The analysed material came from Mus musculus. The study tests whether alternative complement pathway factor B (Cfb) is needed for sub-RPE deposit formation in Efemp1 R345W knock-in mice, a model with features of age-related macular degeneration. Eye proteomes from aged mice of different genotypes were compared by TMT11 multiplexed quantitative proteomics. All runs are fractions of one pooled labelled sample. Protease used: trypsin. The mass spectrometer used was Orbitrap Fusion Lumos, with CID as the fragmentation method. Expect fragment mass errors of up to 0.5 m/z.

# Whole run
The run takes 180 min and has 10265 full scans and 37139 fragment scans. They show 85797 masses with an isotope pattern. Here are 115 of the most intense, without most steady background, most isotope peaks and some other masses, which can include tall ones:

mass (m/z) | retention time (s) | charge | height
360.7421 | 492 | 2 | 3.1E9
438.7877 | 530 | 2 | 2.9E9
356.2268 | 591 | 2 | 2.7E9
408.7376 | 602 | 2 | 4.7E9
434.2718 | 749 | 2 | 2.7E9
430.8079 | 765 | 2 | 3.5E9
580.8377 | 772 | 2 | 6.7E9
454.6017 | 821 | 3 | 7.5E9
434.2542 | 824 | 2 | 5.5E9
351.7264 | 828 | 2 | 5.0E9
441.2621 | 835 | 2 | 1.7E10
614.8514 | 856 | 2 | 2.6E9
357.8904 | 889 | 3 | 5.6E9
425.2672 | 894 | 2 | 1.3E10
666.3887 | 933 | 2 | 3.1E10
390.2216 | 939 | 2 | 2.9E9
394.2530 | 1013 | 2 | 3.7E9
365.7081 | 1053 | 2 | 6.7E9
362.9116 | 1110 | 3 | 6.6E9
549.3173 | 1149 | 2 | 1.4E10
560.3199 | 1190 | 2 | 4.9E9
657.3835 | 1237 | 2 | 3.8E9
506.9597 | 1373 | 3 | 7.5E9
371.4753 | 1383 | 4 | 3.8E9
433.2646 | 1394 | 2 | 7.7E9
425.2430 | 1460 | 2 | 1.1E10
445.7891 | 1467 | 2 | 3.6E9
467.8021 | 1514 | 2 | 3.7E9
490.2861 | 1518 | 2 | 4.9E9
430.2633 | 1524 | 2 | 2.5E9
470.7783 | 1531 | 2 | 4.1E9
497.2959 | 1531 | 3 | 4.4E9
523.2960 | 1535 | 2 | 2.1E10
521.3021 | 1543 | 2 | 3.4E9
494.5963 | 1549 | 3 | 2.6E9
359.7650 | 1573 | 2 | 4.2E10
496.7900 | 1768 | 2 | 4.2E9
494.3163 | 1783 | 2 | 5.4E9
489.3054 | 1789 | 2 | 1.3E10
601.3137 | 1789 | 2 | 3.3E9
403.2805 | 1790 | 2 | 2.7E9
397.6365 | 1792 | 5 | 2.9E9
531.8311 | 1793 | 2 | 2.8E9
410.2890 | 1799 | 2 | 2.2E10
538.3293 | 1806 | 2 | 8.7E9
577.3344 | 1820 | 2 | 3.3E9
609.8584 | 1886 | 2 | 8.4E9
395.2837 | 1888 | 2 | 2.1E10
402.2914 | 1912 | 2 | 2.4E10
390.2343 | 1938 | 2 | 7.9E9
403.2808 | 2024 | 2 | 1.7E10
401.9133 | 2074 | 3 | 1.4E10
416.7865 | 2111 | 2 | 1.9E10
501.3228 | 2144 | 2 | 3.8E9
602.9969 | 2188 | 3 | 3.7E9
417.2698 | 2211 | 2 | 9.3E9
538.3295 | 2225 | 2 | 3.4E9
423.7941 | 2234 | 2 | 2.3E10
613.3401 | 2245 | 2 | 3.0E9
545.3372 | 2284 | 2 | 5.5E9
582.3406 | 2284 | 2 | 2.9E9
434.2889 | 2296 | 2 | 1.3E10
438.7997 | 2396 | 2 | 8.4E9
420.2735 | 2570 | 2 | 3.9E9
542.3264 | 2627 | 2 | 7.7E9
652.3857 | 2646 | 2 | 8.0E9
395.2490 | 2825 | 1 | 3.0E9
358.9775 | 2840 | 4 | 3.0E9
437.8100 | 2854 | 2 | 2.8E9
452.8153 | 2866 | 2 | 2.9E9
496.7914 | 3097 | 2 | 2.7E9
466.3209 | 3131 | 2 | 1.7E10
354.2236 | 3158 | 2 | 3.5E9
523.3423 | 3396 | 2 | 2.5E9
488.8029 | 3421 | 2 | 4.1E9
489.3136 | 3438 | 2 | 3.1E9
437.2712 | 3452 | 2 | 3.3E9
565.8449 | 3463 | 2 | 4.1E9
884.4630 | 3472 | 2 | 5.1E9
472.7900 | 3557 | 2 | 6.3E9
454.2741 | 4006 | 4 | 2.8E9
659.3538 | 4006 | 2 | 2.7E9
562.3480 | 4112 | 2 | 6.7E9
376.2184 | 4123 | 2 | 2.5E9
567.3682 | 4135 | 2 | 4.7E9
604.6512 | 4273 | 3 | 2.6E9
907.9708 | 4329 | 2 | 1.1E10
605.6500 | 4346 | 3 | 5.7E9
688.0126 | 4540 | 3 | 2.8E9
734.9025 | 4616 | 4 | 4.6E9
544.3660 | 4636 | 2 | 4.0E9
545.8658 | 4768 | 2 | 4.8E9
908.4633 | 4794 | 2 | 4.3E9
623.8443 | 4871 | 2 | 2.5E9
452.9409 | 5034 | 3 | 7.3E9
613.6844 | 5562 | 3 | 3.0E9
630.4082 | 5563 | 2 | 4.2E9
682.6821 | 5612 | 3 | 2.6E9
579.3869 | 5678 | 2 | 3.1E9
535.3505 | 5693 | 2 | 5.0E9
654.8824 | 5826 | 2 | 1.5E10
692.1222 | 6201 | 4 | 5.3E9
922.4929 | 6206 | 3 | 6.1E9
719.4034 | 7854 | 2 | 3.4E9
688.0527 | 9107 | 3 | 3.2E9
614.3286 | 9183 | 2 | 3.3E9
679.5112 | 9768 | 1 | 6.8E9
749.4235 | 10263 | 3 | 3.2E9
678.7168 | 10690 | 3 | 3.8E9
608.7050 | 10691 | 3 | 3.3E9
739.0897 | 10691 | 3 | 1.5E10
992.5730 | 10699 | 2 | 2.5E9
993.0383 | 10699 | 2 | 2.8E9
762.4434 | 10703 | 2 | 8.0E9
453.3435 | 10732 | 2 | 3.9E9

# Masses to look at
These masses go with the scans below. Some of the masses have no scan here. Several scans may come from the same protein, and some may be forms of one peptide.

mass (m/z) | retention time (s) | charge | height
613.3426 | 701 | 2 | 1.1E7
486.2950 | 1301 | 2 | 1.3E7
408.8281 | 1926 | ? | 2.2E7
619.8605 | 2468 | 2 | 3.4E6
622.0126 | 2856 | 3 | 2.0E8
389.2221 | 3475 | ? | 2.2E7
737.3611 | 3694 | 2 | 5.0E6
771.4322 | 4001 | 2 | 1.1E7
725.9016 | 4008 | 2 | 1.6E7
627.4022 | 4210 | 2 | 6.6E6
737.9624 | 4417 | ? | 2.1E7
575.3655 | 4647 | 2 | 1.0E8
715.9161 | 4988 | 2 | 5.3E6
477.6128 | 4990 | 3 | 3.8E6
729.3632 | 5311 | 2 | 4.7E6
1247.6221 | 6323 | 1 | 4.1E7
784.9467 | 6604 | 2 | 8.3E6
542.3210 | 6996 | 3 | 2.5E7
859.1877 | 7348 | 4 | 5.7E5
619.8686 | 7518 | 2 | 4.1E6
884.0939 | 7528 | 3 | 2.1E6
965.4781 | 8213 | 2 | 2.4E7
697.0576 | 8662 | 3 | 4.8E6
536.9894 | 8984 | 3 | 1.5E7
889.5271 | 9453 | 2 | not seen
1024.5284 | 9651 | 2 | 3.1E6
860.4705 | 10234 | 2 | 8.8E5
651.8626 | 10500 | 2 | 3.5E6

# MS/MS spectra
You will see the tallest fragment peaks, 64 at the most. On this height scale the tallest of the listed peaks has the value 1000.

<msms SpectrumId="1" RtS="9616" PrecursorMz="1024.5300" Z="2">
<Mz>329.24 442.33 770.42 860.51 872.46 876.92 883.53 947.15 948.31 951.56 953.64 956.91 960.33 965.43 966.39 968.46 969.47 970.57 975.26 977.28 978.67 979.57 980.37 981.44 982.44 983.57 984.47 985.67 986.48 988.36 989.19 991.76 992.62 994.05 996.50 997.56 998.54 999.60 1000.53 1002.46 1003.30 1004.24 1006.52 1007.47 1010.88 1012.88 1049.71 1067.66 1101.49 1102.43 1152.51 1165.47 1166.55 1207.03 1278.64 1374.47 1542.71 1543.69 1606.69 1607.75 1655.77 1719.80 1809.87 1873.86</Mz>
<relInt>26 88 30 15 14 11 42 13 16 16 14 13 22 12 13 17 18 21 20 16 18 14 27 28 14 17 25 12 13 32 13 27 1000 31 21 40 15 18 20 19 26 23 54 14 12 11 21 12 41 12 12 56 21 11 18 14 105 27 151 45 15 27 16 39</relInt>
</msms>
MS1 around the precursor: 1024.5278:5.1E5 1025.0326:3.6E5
Proposed sequence: [TMT6plex]-VIPAC[Carbamidomethyl]LPSPNYM[Oxidation]VADR
Assignment confidence: 0.99
Protein: Plasminogen (Plg, P20918)
Assignments: {"329.24": "b1", "442.33": "b2", "883.53": "b6", "981.44": "y8", "982.44": "y8 M+1", "1049.71": "b8-H2O", "1165.47": "y10", "1166.55": "y10 M+1", "1606.69": "y14", "1607.75": "y14 M+1", "1719.80": "y15", "1873.86": "b15"}

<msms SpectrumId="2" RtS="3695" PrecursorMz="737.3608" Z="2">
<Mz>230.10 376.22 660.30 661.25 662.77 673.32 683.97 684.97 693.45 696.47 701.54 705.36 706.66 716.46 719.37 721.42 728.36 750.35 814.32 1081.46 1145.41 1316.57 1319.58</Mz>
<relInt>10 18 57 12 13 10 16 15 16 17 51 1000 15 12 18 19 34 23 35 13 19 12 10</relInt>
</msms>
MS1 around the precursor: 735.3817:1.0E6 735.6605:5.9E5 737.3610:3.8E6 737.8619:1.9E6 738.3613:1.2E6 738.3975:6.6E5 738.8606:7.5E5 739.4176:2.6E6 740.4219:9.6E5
Proposed sequence: [TMT6plex]-VSEDM[Oxidation]C[Carbamidomethyl]MK[TMT6plex]
Assignment confidence: 0.50
Other possibilities: [TMT6plex]-VSEDMC[Carbamidomethyl]M[Oxidation]K[TMT6plex] (0.40)
The doubt is over which residue is modified.
Protein: Lambda-crystallin homolog (Cryl1, Q99KP3)
Assignments, taking the likeliest candidate: {"376.22": "y1", "660.30": "b4", "661.25": "b4 M+1", "728.36": "parent-H2O(2+)", "814.32": "y4"}

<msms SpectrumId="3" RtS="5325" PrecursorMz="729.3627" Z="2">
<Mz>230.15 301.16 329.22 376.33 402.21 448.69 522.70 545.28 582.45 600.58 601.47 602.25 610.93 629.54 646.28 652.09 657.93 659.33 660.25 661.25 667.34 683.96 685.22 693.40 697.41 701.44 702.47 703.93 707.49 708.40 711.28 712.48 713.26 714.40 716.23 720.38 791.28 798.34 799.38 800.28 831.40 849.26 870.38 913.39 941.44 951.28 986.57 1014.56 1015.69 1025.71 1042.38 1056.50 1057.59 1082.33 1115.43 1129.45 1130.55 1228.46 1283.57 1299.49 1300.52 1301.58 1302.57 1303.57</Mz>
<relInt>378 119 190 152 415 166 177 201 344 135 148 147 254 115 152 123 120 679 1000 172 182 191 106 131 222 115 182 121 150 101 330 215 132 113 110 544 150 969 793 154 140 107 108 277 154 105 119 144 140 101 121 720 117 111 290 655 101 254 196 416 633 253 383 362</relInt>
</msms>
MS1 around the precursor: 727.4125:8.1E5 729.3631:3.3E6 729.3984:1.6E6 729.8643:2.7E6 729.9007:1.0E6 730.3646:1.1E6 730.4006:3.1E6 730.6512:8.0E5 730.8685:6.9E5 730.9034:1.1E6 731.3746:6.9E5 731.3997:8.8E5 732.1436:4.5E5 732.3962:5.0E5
Proposed sequence: [TMT6plex]-VSEDMC[Carbamidomethyl]MK[TMT6plex]
Assignment confidence: 0.99
Protein: Lambda-crystallin homolog (Cryl1, Q99KP3)
Assignments: {"301.16": "a1", "329.22": "b1", "376.33": "y1", "545.28": "b3", "660.25": "b4", "661.25": "b4 M+1", "667.34": "y3", "720.38": "parent-H2O(2+)", "791.28": "b5", "798.34": "y4", "913.39": "y5", "951.28": "b6", "1042.38": "y6", "1082.33": "b7", "1129.45": "y7", "1130.55": "y7 M+1"}

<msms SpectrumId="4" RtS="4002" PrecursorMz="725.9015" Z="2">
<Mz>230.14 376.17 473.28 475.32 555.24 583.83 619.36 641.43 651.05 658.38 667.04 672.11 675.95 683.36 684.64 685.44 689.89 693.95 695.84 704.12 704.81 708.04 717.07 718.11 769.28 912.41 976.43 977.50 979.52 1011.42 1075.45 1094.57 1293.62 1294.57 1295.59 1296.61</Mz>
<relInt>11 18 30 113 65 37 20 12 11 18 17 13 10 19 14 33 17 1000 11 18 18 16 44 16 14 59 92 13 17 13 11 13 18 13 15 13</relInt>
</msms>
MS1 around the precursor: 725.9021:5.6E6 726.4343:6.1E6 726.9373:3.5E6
Proposed sequence: [TMT6plex]-EM[Oxidation]NLQDVK[TMT6plex]
Assignment confidence: 0.90
Protein: Exocyst complex component 4 (Exoc4, O35382)
Assignments: {"473.28": "y6(2+)", "475.32": "y2", "717.07": "parent-H2O(2+)", "976.43": "b6", "977.50": "b6 M+1"}

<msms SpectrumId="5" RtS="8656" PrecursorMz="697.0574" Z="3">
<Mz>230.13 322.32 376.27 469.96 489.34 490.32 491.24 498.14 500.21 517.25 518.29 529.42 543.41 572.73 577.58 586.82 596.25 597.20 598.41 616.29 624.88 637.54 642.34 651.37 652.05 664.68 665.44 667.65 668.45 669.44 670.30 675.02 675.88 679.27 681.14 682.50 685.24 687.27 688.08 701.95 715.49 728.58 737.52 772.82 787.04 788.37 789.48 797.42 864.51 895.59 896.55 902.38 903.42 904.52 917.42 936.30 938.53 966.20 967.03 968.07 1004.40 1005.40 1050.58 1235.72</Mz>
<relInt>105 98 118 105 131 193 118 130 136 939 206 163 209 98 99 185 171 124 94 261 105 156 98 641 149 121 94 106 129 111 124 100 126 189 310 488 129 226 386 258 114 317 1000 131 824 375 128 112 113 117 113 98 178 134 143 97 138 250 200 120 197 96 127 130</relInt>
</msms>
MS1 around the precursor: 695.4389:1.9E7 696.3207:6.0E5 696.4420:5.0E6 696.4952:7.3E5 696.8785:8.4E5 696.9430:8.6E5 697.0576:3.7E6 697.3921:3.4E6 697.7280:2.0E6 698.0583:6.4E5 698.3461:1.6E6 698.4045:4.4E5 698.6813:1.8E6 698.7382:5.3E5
Proposed sequence: [TMT6plex]-VRLPSVGFSETAVPGSTR
Assignment confidence: 0.90
Protein: Periaxin (Prx, O55103)
Assignments: {"469.96": "b7(2+)", "500.21": "y5-NH3", "517.25": "y5", "518.29": "y5 M+1", "543.41": "b8(2+)", "586.82": "b9(2+)", "616.29": "y6", "642.34": "b10-H2O(2+)", "651.37": "b10(2+)", "670.30": "y7-NH3", "687.27": "y7", "701.95": "b11(2+)", "728.58": "b12-H2O(2+)", "737.52": "b12(2+)", "787.04": "b13(2+)", "788.37": "y8", "789.48": "y8 M+1", "917.42": "y9", "938.53": "b7", "1004.40": "y10", "1005.40": "y10 M+1"}

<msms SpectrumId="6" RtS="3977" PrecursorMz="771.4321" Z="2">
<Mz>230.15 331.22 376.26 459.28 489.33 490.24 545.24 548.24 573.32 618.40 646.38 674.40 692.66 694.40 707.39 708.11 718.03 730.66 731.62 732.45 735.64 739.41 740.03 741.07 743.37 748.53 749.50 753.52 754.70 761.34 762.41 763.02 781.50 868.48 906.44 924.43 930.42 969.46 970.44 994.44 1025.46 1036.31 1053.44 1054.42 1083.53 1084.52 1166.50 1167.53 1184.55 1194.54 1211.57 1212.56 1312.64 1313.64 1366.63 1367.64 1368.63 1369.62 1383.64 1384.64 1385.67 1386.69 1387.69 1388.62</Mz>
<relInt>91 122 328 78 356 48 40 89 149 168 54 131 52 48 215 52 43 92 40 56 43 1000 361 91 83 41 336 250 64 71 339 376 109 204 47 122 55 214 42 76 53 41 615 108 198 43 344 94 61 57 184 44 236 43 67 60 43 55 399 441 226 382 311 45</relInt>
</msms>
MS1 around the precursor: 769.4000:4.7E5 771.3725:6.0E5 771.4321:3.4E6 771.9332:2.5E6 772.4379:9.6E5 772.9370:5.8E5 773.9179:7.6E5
Proposed sequence: [TMT6plex]-TQNTSYEIK[TMT6plex]
Assignment confidence: 0.99
Protein: Interferon-activable protein 205-A (Ifi205a, Q8CGE8) (or a close relative)
Assignments: {"331.22": "b1", "376.26": "y1", "459.28": "b2", "489.33": "y2", "490.24": "y2 M+1", "545.24": "a3", "573.32": "b3", "618.40": "y3", "646.38": "a4", "674.40": "b4", "743.37": "b5-H2O", "761.34": "b5", "762.41": "parent-H2O(2+)", "781.50": "y4", "868.48": "y5", "906.44": "b6-H2O", "924.43": "b6", "969.46": "y6", "970.44": "y6 M+1", "1025.46": "a7", "1053.44": "b7", "1054.42": "b7 M+1", "1083.53": "y7", "1084.52": "y7 M+1", "1166.50": "b8", "1167.53": "b8 M+1", "1194.54": "y8-NH3", "1211.57": "y8", "1212.56": "y8 M+1"}

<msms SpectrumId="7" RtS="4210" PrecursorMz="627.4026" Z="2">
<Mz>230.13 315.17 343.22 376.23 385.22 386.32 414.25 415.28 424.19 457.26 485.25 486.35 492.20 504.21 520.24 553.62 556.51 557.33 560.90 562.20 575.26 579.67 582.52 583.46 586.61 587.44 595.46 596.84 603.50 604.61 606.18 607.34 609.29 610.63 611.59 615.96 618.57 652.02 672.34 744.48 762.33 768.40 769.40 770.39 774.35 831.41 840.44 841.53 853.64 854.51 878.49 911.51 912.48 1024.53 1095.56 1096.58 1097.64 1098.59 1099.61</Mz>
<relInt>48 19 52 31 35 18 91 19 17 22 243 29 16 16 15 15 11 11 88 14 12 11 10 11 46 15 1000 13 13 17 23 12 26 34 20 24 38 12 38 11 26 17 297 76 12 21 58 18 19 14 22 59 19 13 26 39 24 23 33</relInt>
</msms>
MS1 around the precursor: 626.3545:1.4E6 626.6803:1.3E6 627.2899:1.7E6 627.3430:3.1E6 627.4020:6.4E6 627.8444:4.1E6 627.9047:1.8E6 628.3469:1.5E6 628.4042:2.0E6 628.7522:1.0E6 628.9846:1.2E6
Proposed sequence: [TMT6plex]-LAAPPAQK[TMT6plex]
Assignment confidence: 0.99
Protein: DNA polymerase delta subunit 3 (Pold3, Q9EQ28)
Assignments: {"343.22": "b1", "376.23": "y1", "385.22": "y5(2+)", "414.25": "b2", "415.28": "b2 M+1", "457.26": "a3", "485.25": "b3", "618.57": "parent-H2O(2+)", "672.34": "y4", "769.40": "y5", "770.39": "y5 M+1", "840.44": "y6", "841.53": "y6 M+1", "878.49": "b7", "911.51": "y7", "912.48": "y7 M+1"}

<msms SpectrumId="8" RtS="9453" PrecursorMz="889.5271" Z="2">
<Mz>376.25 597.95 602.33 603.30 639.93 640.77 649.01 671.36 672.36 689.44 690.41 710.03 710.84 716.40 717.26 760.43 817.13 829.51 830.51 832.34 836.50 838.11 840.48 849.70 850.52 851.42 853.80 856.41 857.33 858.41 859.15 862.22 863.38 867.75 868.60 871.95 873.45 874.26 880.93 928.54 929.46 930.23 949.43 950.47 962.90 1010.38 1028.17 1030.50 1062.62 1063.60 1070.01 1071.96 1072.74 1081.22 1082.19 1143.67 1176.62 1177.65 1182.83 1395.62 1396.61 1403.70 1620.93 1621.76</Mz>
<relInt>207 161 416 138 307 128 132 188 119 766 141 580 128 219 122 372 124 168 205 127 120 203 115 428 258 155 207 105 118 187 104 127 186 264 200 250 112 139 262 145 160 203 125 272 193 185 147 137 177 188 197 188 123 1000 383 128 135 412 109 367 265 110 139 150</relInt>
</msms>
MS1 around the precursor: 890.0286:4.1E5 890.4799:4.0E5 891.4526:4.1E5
Proposed sequence: [TMT6plex]-TFGTTIVINPEK[TMT6plex]
Assignment confidence: 0.90
Protein: Cullin-4A (Cul4a, Q3TCH7)
Assignments: {"376.25": "y1", "602.33": "y3", "603.30": "y3 M+1", "716.40": "y4", "717.26": "y4 M+1", "829.51": "y5", "832.34": "b6-H2O", "928.54": "y6", "949.43": "b7", "1062.62": "b8", "1176.62": "b9"}

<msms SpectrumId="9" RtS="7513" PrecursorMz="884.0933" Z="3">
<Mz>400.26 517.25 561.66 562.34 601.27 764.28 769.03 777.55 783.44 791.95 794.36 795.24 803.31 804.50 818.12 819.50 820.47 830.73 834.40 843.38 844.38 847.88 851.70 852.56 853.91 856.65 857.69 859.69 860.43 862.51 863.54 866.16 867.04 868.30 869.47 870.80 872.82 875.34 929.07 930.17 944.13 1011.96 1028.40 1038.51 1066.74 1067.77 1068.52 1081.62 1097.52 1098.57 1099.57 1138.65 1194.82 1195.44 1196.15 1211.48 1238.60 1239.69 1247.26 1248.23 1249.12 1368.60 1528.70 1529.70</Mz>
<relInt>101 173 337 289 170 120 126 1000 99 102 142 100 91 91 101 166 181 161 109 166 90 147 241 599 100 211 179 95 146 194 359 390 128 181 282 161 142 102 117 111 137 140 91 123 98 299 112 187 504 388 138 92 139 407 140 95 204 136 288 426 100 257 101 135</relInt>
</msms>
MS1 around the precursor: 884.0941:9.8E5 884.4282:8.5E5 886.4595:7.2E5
Proposed sequence: [TMT6plex]-ATN[Deamidated]YNRGDQSTDYGIFQINSR
Assignment confidence: 0.55
Other possibilities: [TMT6plex]-ATNYN[Deamidated]RGDQSTDYGIFQINSR (0.15)
The doubt is over which residue is modified.
Protein: Lysozyme C-2 (Lyz2, P08905), if the peptide is right
Assignments, taking the likeliest candidate: {"517.25": "b3", "561.66": "b8(2+)", "764.28": "y6", "777.55": "b12(2+)", "794.36": "b5", "860.43": "y7-NH3", "929.07": "y16(2+)", "944.13": "b15(2+)", "1067.77": "y18(2+)", "1081.62": "b17(2+)", "1097.52": "y9", "1098.57": "y9 M+1", "1195.44": "b19(2+)", "1238.60": "b20(2+)", "1528.70": "y13"}

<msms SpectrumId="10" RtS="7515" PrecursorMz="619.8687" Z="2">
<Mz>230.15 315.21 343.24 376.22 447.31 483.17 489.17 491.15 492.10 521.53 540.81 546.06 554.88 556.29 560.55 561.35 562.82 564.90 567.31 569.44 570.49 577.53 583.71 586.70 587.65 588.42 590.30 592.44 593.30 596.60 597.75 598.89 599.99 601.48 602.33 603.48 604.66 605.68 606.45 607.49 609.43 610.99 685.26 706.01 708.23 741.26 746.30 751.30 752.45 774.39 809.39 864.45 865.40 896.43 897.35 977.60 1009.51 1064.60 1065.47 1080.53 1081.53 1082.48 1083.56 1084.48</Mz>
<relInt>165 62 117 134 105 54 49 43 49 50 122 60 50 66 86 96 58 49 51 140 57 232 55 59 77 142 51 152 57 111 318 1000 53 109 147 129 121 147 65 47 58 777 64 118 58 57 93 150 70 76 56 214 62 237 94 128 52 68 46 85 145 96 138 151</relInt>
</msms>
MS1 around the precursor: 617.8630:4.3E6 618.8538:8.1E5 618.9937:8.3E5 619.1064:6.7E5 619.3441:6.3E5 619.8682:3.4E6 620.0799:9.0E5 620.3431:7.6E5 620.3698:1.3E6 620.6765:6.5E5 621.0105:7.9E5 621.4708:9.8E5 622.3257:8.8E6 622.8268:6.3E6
Proposed sequence: [TMT6plex]-ISTGYLLSR
Assignment confidence: 0.99
Protein: Protein mab-21-like 4 (Mab21l4, Q8CEZ4)
Assignments: {"315.21": "a1", "343.24": "b1", "588.42": "b4", "610.99": "parent-H2O(2+)", "751.30": "b5", "752.45": "b5 M+1", "809.39": "y7", "864.45": "b6", "865.40": "b6 M+1", "896.43": "y8", "897.35": "y8 M+1", "977.60": "b7", "1064.60": "b8", "1065.47": "b8 M+1"}

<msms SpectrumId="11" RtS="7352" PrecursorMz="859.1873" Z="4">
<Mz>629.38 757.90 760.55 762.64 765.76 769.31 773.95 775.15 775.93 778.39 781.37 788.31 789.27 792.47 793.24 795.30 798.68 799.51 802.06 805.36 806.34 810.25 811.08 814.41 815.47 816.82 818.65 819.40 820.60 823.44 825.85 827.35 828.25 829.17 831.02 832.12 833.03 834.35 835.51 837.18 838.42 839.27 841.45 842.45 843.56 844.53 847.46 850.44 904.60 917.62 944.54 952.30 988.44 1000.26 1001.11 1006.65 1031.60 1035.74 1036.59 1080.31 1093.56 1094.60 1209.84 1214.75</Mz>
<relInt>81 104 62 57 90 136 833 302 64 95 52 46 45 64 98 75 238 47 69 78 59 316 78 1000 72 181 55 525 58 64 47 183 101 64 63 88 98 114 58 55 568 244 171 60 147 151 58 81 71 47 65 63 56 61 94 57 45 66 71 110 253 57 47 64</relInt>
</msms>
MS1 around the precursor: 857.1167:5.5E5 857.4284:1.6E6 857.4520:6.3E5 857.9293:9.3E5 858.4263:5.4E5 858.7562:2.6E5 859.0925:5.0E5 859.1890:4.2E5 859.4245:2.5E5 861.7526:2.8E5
Proposed sequence: no confident match

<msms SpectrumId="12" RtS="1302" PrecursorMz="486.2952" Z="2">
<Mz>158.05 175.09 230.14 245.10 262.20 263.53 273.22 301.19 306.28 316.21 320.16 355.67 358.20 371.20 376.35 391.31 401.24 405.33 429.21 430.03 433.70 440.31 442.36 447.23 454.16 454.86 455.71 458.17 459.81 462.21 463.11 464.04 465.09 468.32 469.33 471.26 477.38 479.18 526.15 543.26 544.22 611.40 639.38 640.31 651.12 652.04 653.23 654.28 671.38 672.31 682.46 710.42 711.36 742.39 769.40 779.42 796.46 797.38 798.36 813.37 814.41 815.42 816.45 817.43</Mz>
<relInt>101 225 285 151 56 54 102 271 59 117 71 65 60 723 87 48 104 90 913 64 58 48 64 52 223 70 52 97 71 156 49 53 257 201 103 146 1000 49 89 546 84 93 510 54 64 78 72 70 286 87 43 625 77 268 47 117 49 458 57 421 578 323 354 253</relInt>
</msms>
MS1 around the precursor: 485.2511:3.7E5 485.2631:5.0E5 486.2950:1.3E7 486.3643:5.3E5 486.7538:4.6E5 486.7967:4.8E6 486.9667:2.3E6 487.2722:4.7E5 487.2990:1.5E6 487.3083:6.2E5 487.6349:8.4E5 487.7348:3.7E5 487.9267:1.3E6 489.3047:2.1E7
Proposed sequence: [TMT6plex]-AQPLASR
Assignment confidence: 0.85
Protein: H/ACA ribonucleoprotein complex subunit 2 (Nhp2, Q9CRB2)
Assignments: {"158.05": "y1-NH3", "175.09": "y1", "245.10": "y2-NH3", "262.20": "y2", "273.22": "a1", "301.19": "b1", "316.21": "y3-NH3", "401.24": "a2", "429.21": "b2", "430.03": "b2 M+1", "477.38": "parent-H2O(2+)", "526.15": "b3", "543.26": "y5", "544.22": "y5 M+1", "611.40": "a4", "639.38": "b4", "640.31": "b4 M+1", "671.38": "y6", "672.31": "y6 M+1", "682.46": "a5", "710.42": "b5", "711.36": "b5 M+1", "779.42": "b6-H2O", "797.38": "b6", "798.36": "b6 M+1"}

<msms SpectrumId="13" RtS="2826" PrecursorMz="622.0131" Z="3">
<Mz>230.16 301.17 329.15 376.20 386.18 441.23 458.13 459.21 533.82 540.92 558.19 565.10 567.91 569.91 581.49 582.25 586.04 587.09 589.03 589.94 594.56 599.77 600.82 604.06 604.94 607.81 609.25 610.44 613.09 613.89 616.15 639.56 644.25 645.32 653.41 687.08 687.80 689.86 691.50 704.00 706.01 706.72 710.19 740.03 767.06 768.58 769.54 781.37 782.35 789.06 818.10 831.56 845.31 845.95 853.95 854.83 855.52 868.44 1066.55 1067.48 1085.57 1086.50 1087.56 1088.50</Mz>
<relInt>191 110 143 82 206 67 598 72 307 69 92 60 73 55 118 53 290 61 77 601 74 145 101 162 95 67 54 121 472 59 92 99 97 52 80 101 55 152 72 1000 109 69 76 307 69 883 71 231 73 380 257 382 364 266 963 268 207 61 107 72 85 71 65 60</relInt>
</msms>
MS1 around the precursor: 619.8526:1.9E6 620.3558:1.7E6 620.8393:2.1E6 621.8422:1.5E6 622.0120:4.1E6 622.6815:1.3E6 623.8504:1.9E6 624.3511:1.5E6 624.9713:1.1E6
Proposed sequence: [TMT6plex]-VGPP[Oxidation]GQP[Oxidation]GLRGEP[Oxidation]GIR
Assignment confidence: 0.70
Protein: Collagen alpha-2(VIII) chain (Col8a2, P25318), if the peptide is right
Assignments: {"301.17": "a1", "329.15": "b1", "386.18": "b2", "441.23": "y4-NH3", "458.13": "y4", "459.21": "y4 M+1", "616.15": "parent-H2O(3+)", "639.56": "b11(2+)", "644.25": "y6", "645.32": "y6 M+1", "653.41": "b5", "691.50": "y13(2+)", "704.00": "b12(2+)", "740.03": "y14(2+)", "768.58": "y15(2+)", "781.37": "b6", "789.06": "b14(2+)", "845.31": "b15(2+)", "1066.55": "y10-NH3", "1067.48": "y10-NH3 M+1"}

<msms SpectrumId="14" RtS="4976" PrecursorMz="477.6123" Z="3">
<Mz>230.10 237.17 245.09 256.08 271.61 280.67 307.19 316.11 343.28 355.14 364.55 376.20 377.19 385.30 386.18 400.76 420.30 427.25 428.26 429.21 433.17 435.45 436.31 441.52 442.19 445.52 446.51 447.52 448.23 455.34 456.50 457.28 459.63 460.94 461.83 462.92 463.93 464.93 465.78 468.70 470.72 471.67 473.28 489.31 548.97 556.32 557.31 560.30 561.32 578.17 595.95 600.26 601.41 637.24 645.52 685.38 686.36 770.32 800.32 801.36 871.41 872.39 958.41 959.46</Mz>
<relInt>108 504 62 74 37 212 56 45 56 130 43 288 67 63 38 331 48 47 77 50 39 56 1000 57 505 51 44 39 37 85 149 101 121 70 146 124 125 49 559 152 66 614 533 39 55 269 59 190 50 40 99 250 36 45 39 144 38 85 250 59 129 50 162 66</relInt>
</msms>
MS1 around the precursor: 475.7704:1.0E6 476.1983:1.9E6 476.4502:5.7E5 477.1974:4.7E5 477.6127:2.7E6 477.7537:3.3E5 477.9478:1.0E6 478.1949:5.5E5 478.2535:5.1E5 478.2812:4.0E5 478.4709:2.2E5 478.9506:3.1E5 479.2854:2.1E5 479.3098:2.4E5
Proposed sequence: [TMT6plex]-NLVEDASPK[TMT6plex]
Assignment confidence: 0.99
Protein: A-kinase anchor protein SPHKAP (Sphkap, Q6NSW3)
Assignments: {"237.17": "y2(2+)", "280.67": "y3(2+)", "343.28": "b4(2+)", "376.20": "y1", "377.19": "y1 M+1", "400.76": "b5(2+)", "436.31": "b6(2+)", "455.34": "y2-H2O", "470.72": "b7-H2O(2+)", "471.67": "parent-H2O(3+)", "473.28": "y2", "556.32": "b3", "557.31": "b3 M+1", "560.30": "y3", "561.32": "y3 M+1", "685.38": "b4", "686.36": "b4 M+1", "800.32": "b5", "801.36": "b5 M+1", "871.41": "b6", "872.39": "b6 M+1", "958.41": "b7", "959.46": "b7 M+1"}

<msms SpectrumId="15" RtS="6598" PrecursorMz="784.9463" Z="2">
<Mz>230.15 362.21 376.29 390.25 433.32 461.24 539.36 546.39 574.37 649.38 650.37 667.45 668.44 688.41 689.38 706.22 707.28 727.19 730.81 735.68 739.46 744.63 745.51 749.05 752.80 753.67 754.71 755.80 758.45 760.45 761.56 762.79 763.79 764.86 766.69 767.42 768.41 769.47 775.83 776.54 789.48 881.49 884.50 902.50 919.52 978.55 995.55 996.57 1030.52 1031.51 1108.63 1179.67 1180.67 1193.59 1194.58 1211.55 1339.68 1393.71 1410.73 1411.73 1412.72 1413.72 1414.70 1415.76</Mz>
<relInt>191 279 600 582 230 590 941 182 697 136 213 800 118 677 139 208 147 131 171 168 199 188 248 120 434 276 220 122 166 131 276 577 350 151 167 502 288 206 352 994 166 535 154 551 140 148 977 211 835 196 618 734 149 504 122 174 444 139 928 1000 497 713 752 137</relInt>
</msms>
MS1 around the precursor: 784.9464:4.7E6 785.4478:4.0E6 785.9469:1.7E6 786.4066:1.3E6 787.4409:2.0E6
Proposed sequence: [TMT6plex]-C[Carbamidomethyl]ALNTLQYK[TMT6plex]
Assignment confidence: 0.99
Protein: DCC-interacting protein 13-alpha (Appl1, Q8K3H0)
Assignments: {"362.21": "a1", "376.29": "y1", "390.25": "b1", "433.32": "a2", "461.24": "b2", "539.36": "y2", "546.39": "a3", "574.37": "b3", "649.38": "y3-H2O", "650.37": "y3-NH3", "667.45": "y3", "668.44": "y3 M+1", "688.41": "b4", "689.38": "b4 M+1", "775.83": "parent-H2O(2+)", "789.48": "b5", "881.49": "y5", "884.50": "b6-H2O", "902.50": "b6", "978.55": "y6-NH3", "995.55": "y6", "996.57": "y6 M+1", "1030.52": "b7", "1031.51": "b7 M+1", "1108.63": "y7", "1179.67": "y8", "1180.67": "y8 M+1", "1193.59": "b8", "1194.58": "b8 M+1"}

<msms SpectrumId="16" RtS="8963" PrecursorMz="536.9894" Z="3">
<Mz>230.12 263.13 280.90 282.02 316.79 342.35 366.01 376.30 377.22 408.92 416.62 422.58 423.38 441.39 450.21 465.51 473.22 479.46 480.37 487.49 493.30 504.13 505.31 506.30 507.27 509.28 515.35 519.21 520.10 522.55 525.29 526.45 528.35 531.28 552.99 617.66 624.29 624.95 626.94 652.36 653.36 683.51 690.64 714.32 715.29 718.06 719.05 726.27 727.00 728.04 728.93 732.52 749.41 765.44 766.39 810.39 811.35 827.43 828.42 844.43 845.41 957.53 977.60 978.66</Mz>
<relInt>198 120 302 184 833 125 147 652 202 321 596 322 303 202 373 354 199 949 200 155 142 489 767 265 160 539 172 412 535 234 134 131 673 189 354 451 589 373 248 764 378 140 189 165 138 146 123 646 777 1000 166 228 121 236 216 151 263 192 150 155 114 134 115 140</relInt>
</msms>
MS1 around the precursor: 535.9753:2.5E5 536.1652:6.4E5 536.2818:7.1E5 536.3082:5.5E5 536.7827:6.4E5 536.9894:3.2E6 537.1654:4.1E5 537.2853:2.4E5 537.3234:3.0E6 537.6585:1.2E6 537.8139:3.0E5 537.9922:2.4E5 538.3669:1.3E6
Proposed sequence: [TMT6plex]-MRDVILFEK[TMT6plex]
Assignment confidence: 0.99
Protein: Plasminogen (Plg, P20918)
Assignments: {"316.79": "b3(2+)", "376.30": "y1", "377.22": "y1 M+1", "422.58": "b5(2+)", "479.46": "b6(2+)", "505.31": "y2", "506.30": "y2 M+1", "531.28": "parent-H2O(3+)", "552.99": "b7(2+)", "617.66": "b8(2+)", "624.95": "y8(2+)", "652.36": "y3", "653.36": "y3 M+1", "765.44": "y4", "844.43": "b5", "957.53": "b6", "977.60": "y6"}

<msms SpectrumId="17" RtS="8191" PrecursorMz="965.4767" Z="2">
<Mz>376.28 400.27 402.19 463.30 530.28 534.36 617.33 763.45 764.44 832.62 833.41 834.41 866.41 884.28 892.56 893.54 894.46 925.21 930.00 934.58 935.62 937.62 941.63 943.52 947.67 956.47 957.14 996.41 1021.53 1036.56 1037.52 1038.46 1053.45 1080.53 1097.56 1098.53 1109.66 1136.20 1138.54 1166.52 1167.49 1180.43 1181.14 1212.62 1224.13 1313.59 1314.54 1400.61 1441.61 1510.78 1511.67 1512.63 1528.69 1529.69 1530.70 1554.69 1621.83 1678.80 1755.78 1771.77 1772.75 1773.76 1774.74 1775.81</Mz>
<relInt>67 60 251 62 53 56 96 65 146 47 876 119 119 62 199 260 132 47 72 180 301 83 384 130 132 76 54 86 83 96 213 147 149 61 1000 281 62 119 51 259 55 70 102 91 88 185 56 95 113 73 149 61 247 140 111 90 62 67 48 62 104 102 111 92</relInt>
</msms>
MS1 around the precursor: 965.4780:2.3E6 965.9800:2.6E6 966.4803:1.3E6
Proposed sequence: [TMT6plex]-GDQSTDYGIFQINSR
Assignment confidence: 0.99
Protein: Lysozyme C-2 (Lyz2, P08905)
Assignments: {"376.28": "y3", "402.19": "b2", "530.28": "b3", "617.33": "y5 or b4", "764.44": "y6", "833.41": "b6", "834.41": "b6 M+1", "934.58": "y8", "956.47": "parent-H2O(2+)", "996.41": "b7", "1053.45": "b8", "1080.53": "y9-NH3", "1097.56": "y9", "1098.53": "y9 M+1", "1138.54": "a9", "1166.52": "b9", "1167.49": "b9 M+1", "1212.62": "y10", "1313.59": "y11 or b10", "1400.61": "y12", "1441.61": "b11", "1510.78": "y13-H2O", "1511.67": "y13-NH3", "1512.63": "y13-NH3 M+1", "1528.69": "y13", "1529.69": "y13 M+1", "1554.69": "b12", "1755.78": "b14"}

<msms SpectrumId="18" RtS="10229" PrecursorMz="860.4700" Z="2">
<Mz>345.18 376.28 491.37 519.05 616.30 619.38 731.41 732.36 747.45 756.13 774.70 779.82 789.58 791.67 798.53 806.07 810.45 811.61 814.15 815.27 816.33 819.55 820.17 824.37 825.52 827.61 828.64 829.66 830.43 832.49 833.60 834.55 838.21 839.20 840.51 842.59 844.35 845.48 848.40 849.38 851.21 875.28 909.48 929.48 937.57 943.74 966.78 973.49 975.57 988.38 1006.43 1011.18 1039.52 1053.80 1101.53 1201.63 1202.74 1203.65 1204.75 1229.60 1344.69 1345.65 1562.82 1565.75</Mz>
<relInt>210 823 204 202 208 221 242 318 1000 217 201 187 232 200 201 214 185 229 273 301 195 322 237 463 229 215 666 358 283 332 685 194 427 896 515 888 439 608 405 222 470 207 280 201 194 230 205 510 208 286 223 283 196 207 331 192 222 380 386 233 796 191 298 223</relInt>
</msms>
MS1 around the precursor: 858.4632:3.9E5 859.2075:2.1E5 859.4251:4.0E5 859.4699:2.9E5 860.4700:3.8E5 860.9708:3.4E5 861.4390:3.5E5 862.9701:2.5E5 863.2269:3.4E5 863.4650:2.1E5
Proposed sequence: [TMT6plex]-C[Carbamidomethyl]ELDQLLQDK[TMT6plex]
Assignment confidence: 0.99
Protein: Putative ATP-dependent RNA helicase DHX57 (Dhx57, Q6P5D3)
Assignments: {"376.28": "y1", "491.37": "y2", "519.05": "b2", "619.38": "y3", "732.36": "y4", "747.45": "b4", "845.48": "y5", "851.21": "parent-H2O(2+)", "875.28": "b5", "973.49": "y6", "988.38": "b6", "1101.53": "b7", "1201.63": "y8", "1229.60": "b8", "1344.69": "b9", "1345.65": "b9 M+1"}

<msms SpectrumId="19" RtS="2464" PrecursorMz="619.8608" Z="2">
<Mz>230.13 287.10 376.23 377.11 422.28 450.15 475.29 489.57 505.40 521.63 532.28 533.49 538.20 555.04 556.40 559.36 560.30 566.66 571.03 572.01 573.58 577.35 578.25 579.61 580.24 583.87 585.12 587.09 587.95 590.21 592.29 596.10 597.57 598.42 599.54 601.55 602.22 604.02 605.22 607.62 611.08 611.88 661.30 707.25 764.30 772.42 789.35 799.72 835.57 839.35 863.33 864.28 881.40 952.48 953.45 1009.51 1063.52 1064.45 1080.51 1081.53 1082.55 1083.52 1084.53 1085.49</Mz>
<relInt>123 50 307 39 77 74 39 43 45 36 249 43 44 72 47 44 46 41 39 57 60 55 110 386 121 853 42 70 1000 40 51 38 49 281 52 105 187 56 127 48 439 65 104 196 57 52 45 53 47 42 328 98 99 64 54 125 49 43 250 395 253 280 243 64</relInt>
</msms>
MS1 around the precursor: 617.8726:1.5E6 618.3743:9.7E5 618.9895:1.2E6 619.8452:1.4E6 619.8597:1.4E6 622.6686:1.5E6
Proposed sequence: [TMT6plex]-GYQEGVK[TMT6plex]
Assignment confidence: 0.99
Protein: Inositol 1,4,5-triphosphate receptor associated 1 (Irag1, Q9WUX5)
Assignments: {"287.10": "b1", "376.23": "y1", "377.11": "y1 M+1", "422.28": "a2", "450.15": "b2", "475.29": "y2", "532.28": "y3", "560.30": "b3-H2O", "578.25": "b3", "611.08": "parent-H2O(2+)", "661.30": "y4", "707.25": "b4", "764.30": "b5", "772.42": "y5-NH3", "789.35": "y5", "863.33": "b6", "864.28": "b6 M+1", "952.48": "y6"}

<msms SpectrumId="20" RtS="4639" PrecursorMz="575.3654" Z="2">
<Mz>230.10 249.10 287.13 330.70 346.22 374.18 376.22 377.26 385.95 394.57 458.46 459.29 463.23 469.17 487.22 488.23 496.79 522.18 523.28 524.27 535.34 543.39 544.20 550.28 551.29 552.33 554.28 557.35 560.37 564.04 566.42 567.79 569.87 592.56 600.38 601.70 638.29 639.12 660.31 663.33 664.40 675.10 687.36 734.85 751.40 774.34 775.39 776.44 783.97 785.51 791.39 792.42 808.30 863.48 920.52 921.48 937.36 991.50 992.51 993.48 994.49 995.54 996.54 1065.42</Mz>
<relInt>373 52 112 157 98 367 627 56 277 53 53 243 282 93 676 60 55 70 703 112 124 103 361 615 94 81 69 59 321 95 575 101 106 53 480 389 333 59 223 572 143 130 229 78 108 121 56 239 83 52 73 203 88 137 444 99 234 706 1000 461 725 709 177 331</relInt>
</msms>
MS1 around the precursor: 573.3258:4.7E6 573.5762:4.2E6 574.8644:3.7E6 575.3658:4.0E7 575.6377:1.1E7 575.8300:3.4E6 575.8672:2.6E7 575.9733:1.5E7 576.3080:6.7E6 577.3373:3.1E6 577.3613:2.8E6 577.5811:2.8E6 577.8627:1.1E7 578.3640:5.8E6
Proposed sequence: [TMT6plex]-GSILSSK[TMT6plex]
Assignment confidence: 0.80
Other possibilities: [TMT6plex]-GSLLSSK[TMT6plex] (0.20)
The sequence fits with Ile and with Leu.
Protein: Polyadenylate-binding protein 1-like (Pabpc1l, A2A5N3) (or a close relative)
Assignments, taking the likeliest candidate: {"287.13": "b1", "346.22": "a2", "374.18": "b2", "376.22": "y1", "377.26": "y1 M+1", "459.29": "a3", "463.23": "y2", "469.17": "b3-H2O", "487.22": "b3", "488.23": "b3 M+1", "550.28": "y3", "551.29": "y3 M+1", "566.42": "parent-H2O(2+)", "600.38": "b4", "663.33": "y4", "664.40": "y4 M+1", "687.36": "b5", "774.34": "b6", "775.39": "b6 M+1", "776.44": "y5", "863.48": "y6"}

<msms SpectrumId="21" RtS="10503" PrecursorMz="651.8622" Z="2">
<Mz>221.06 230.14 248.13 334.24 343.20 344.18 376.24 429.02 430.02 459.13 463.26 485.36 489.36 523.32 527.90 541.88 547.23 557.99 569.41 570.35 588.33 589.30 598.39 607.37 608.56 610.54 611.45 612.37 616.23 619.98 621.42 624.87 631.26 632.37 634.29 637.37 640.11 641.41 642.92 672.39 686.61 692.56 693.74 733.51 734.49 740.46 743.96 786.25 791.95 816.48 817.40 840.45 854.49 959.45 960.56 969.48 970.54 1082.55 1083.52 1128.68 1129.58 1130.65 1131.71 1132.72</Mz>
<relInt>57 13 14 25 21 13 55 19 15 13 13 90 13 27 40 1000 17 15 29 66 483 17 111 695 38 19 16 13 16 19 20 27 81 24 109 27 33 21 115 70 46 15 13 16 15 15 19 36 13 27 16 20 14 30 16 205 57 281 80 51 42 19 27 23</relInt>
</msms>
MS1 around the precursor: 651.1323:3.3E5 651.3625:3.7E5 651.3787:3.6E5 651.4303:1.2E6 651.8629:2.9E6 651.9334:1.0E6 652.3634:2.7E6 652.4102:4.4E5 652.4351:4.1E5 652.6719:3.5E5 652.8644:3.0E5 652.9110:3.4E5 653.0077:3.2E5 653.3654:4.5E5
Proposed sequence: [TMT6plex]-LVTEPAEIMA
Assignment confidence: 0.75
Protein: Adenylyl cyclase-associated protein 2 (Cap2, Q9CYT6), if the peptide is right
Assignments: {"221.06": "y2", "334.24": "y3", "343.20": "b1", "631.26": "y6", "632.37": "y6 M+1", "642.92": "parent-H2O(2+)", "672.39": "b4", "840.45": "b6", "969.48": "b7", "970.54": "b7 M+1", "1082.55": "b8", "1083.52": "b8 M+1"}

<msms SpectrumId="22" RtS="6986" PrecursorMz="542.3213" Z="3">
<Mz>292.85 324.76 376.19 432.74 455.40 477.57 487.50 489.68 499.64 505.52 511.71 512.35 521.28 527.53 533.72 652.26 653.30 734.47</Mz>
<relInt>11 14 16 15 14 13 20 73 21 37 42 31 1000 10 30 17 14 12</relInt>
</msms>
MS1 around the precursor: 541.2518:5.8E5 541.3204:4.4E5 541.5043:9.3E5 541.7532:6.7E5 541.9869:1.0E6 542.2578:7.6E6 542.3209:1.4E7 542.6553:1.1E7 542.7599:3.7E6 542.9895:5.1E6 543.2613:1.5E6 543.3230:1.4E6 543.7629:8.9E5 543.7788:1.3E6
Proposed sequence: [TMT6plex]-M[Oxidation]RDVILFEK[TMT6plex]
Assignment confidence: 0.90
Protein: Plasminogen (Plg, P20918)
Assignments: {"489.68": "y6(2+)"}

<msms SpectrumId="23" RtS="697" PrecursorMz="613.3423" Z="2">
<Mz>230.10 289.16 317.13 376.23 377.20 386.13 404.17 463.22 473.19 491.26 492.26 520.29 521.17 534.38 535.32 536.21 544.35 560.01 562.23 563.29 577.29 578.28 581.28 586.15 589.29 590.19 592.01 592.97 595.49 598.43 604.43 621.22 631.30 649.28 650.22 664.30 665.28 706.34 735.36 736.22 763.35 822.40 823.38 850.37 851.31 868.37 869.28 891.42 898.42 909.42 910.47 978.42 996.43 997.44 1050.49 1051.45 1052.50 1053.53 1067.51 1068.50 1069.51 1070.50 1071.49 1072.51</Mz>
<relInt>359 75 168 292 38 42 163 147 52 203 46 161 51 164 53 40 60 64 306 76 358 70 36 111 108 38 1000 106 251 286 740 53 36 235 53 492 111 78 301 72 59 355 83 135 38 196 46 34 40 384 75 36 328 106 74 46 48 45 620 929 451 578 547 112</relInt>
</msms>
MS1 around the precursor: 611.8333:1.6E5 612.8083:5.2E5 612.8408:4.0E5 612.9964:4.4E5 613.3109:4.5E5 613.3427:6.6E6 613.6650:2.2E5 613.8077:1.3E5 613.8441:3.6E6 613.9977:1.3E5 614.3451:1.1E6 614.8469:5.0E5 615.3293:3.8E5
Proposed sequence: [TMT6plex]-SSSASGGSK[TMT6plex]
Assignment confidence: 0.99
Protein: ATP-dependent RNA helicase SUPV3L1, mitochondrial (Supv3l1, Q80YD1)
Assignments: {"317.13": "b1", "376.23": "y1 or a2", "386.13": "b2-H2O", "404.17": "b2", "463.22": "y2 or a3", "473.19": "b3-H2O", "491.26": "b3", "492.26": "b3 M+1", "520.29": "y3", "521.17": "y3 M+1", "544.35": "b4-H2O", "562.23": "b4", "563.29": "b4 M+1", "577.29": "y4", "578.28": "y4 M+1", "604.43": "parent-H2O(2+)", "631.30": "b5-H2O", "649.28": "b5", "650.22": "b5 M+1", "664.30": "y5", "665.28": "y5 M+1", "706.34": "b6", "735.36": "y6", "736.22": "y6 M+1", "763.35": "b7", "822.40": "y7", "823.38": "y7 M+1", "850.37": "b8", "851.31": "b8 M+1", "891.42": "y8-H2O", "909.42": "y8", "910.47": "y8 M+1"}

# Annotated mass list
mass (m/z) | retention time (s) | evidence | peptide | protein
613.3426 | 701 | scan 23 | [TMT6plex]-SSSASGGSK[TMT6plex] | Supv3l1
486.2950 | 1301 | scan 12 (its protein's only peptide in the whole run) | [TMT6plex]-AQPLASR | Nhp2 (rests on one peptide)
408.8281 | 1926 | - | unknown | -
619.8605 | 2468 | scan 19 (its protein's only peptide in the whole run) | [TMT6plex]-GYQEGVK[TMT6plex] | Irag1 (rests on one peptide)
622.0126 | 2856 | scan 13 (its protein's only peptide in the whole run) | [TMT6plex]-VGPP[Oxidation]GQP[Oxidation]GLRGEP[Oxidation]GIR (uncertain) | Col8a2, if the peptide is right (rests on one peptide)
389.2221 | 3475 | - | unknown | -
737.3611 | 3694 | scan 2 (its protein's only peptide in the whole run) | [TMT6plex]-VSEDM[Oxidation]C[Carbamidomethyl]MK[TMT6plex] (site uncertain) | Cryl1 (rests on one peptide)
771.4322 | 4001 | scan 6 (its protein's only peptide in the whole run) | [TMT6plex]-TQNTSYEIK[TMT6plex] | Ifi205a (or a close relative) (rests on one peptide)
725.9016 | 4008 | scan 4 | [TMT6plex]-EM[Oxidation]NLQDVK[TMT6plex] | Exoc4
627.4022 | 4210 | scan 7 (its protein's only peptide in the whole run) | [TMT6plex]-LAAPPAQK[TMT6plex] | Pold3 (rests on one peptide)
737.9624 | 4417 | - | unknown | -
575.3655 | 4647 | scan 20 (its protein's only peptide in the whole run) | [TMT6plex]-GSILSSK[TMT6plex] (I or L uncertain) | Pabpc1l (or a close relative) (rests on one peptide)
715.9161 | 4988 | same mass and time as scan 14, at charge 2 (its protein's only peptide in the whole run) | [TMT6plex]-NLVEDASPK[TMT6plex] | Sphkap (rests on one peptide)
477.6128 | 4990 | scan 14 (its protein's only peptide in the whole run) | [TMT6plex]-NLVEDASPK[TMT6plex] | Sphkap (rests on one peptide)
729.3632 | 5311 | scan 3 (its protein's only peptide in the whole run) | [TMT6plex]-VSEDMC[Carbamidomethyl]MK[TMT6plex] | Cryl1 (rests on one peptide)
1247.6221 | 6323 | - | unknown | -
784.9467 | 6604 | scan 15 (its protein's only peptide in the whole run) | [TMT6plex]-C[Carbamidomethyl]ALNTLQYK[TMT6plex] | Appl1 (rests on one peptide)
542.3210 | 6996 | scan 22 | [TMT6plex]-M[Oxidation]RDVILFEK[TMT6plex] | Plg
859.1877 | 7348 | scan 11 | unknown | -
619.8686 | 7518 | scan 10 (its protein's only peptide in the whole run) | [TMT6plex]-ISTGYLLSR | Mab21l4 (rests on one peptide)
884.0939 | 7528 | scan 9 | [TMT6plex]-ATN[Deamidated]YNRGDQSTDYGIFQINSR (uncertain) | Lyz2, if the peptide is right
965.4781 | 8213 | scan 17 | [TMT6plex]-GDQSTDYGIFQINSR | Lyz2
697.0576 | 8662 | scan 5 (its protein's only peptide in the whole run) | [TMT6plex]-VRLPSVGFSETAVPGSTR | Prx (rests on one peptide)
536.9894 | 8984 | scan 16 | [TMT6plex]-MRDVILFEK[TMT6plex] | Plg
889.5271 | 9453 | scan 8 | [TMT6plex]-TFGTTIVINPEK[TMT6plex] | Cul4a
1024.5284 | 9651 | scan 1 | [TMT6plex]-VIPAC[Carbamidomethyl]LPSPNYM[Oxidation]VADR | Plg
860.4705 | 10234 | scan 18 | [TMT6plex]-C[Carbamidomethyl]ELDQLLQDK[TMT6plex] | Dhx57
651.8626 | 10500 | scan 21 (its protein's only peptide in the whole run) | [TMT6plex]-LVTEPAEIMA (uncertain) | Cap2, if the peptide is right (rests on one peptide)

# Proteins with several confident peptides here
- Scans 1, 16 and 22: 2 peptides of Plasminogen (Plg, P20918). These scans cover residues 88-96 and 683-698 of its 812 residues.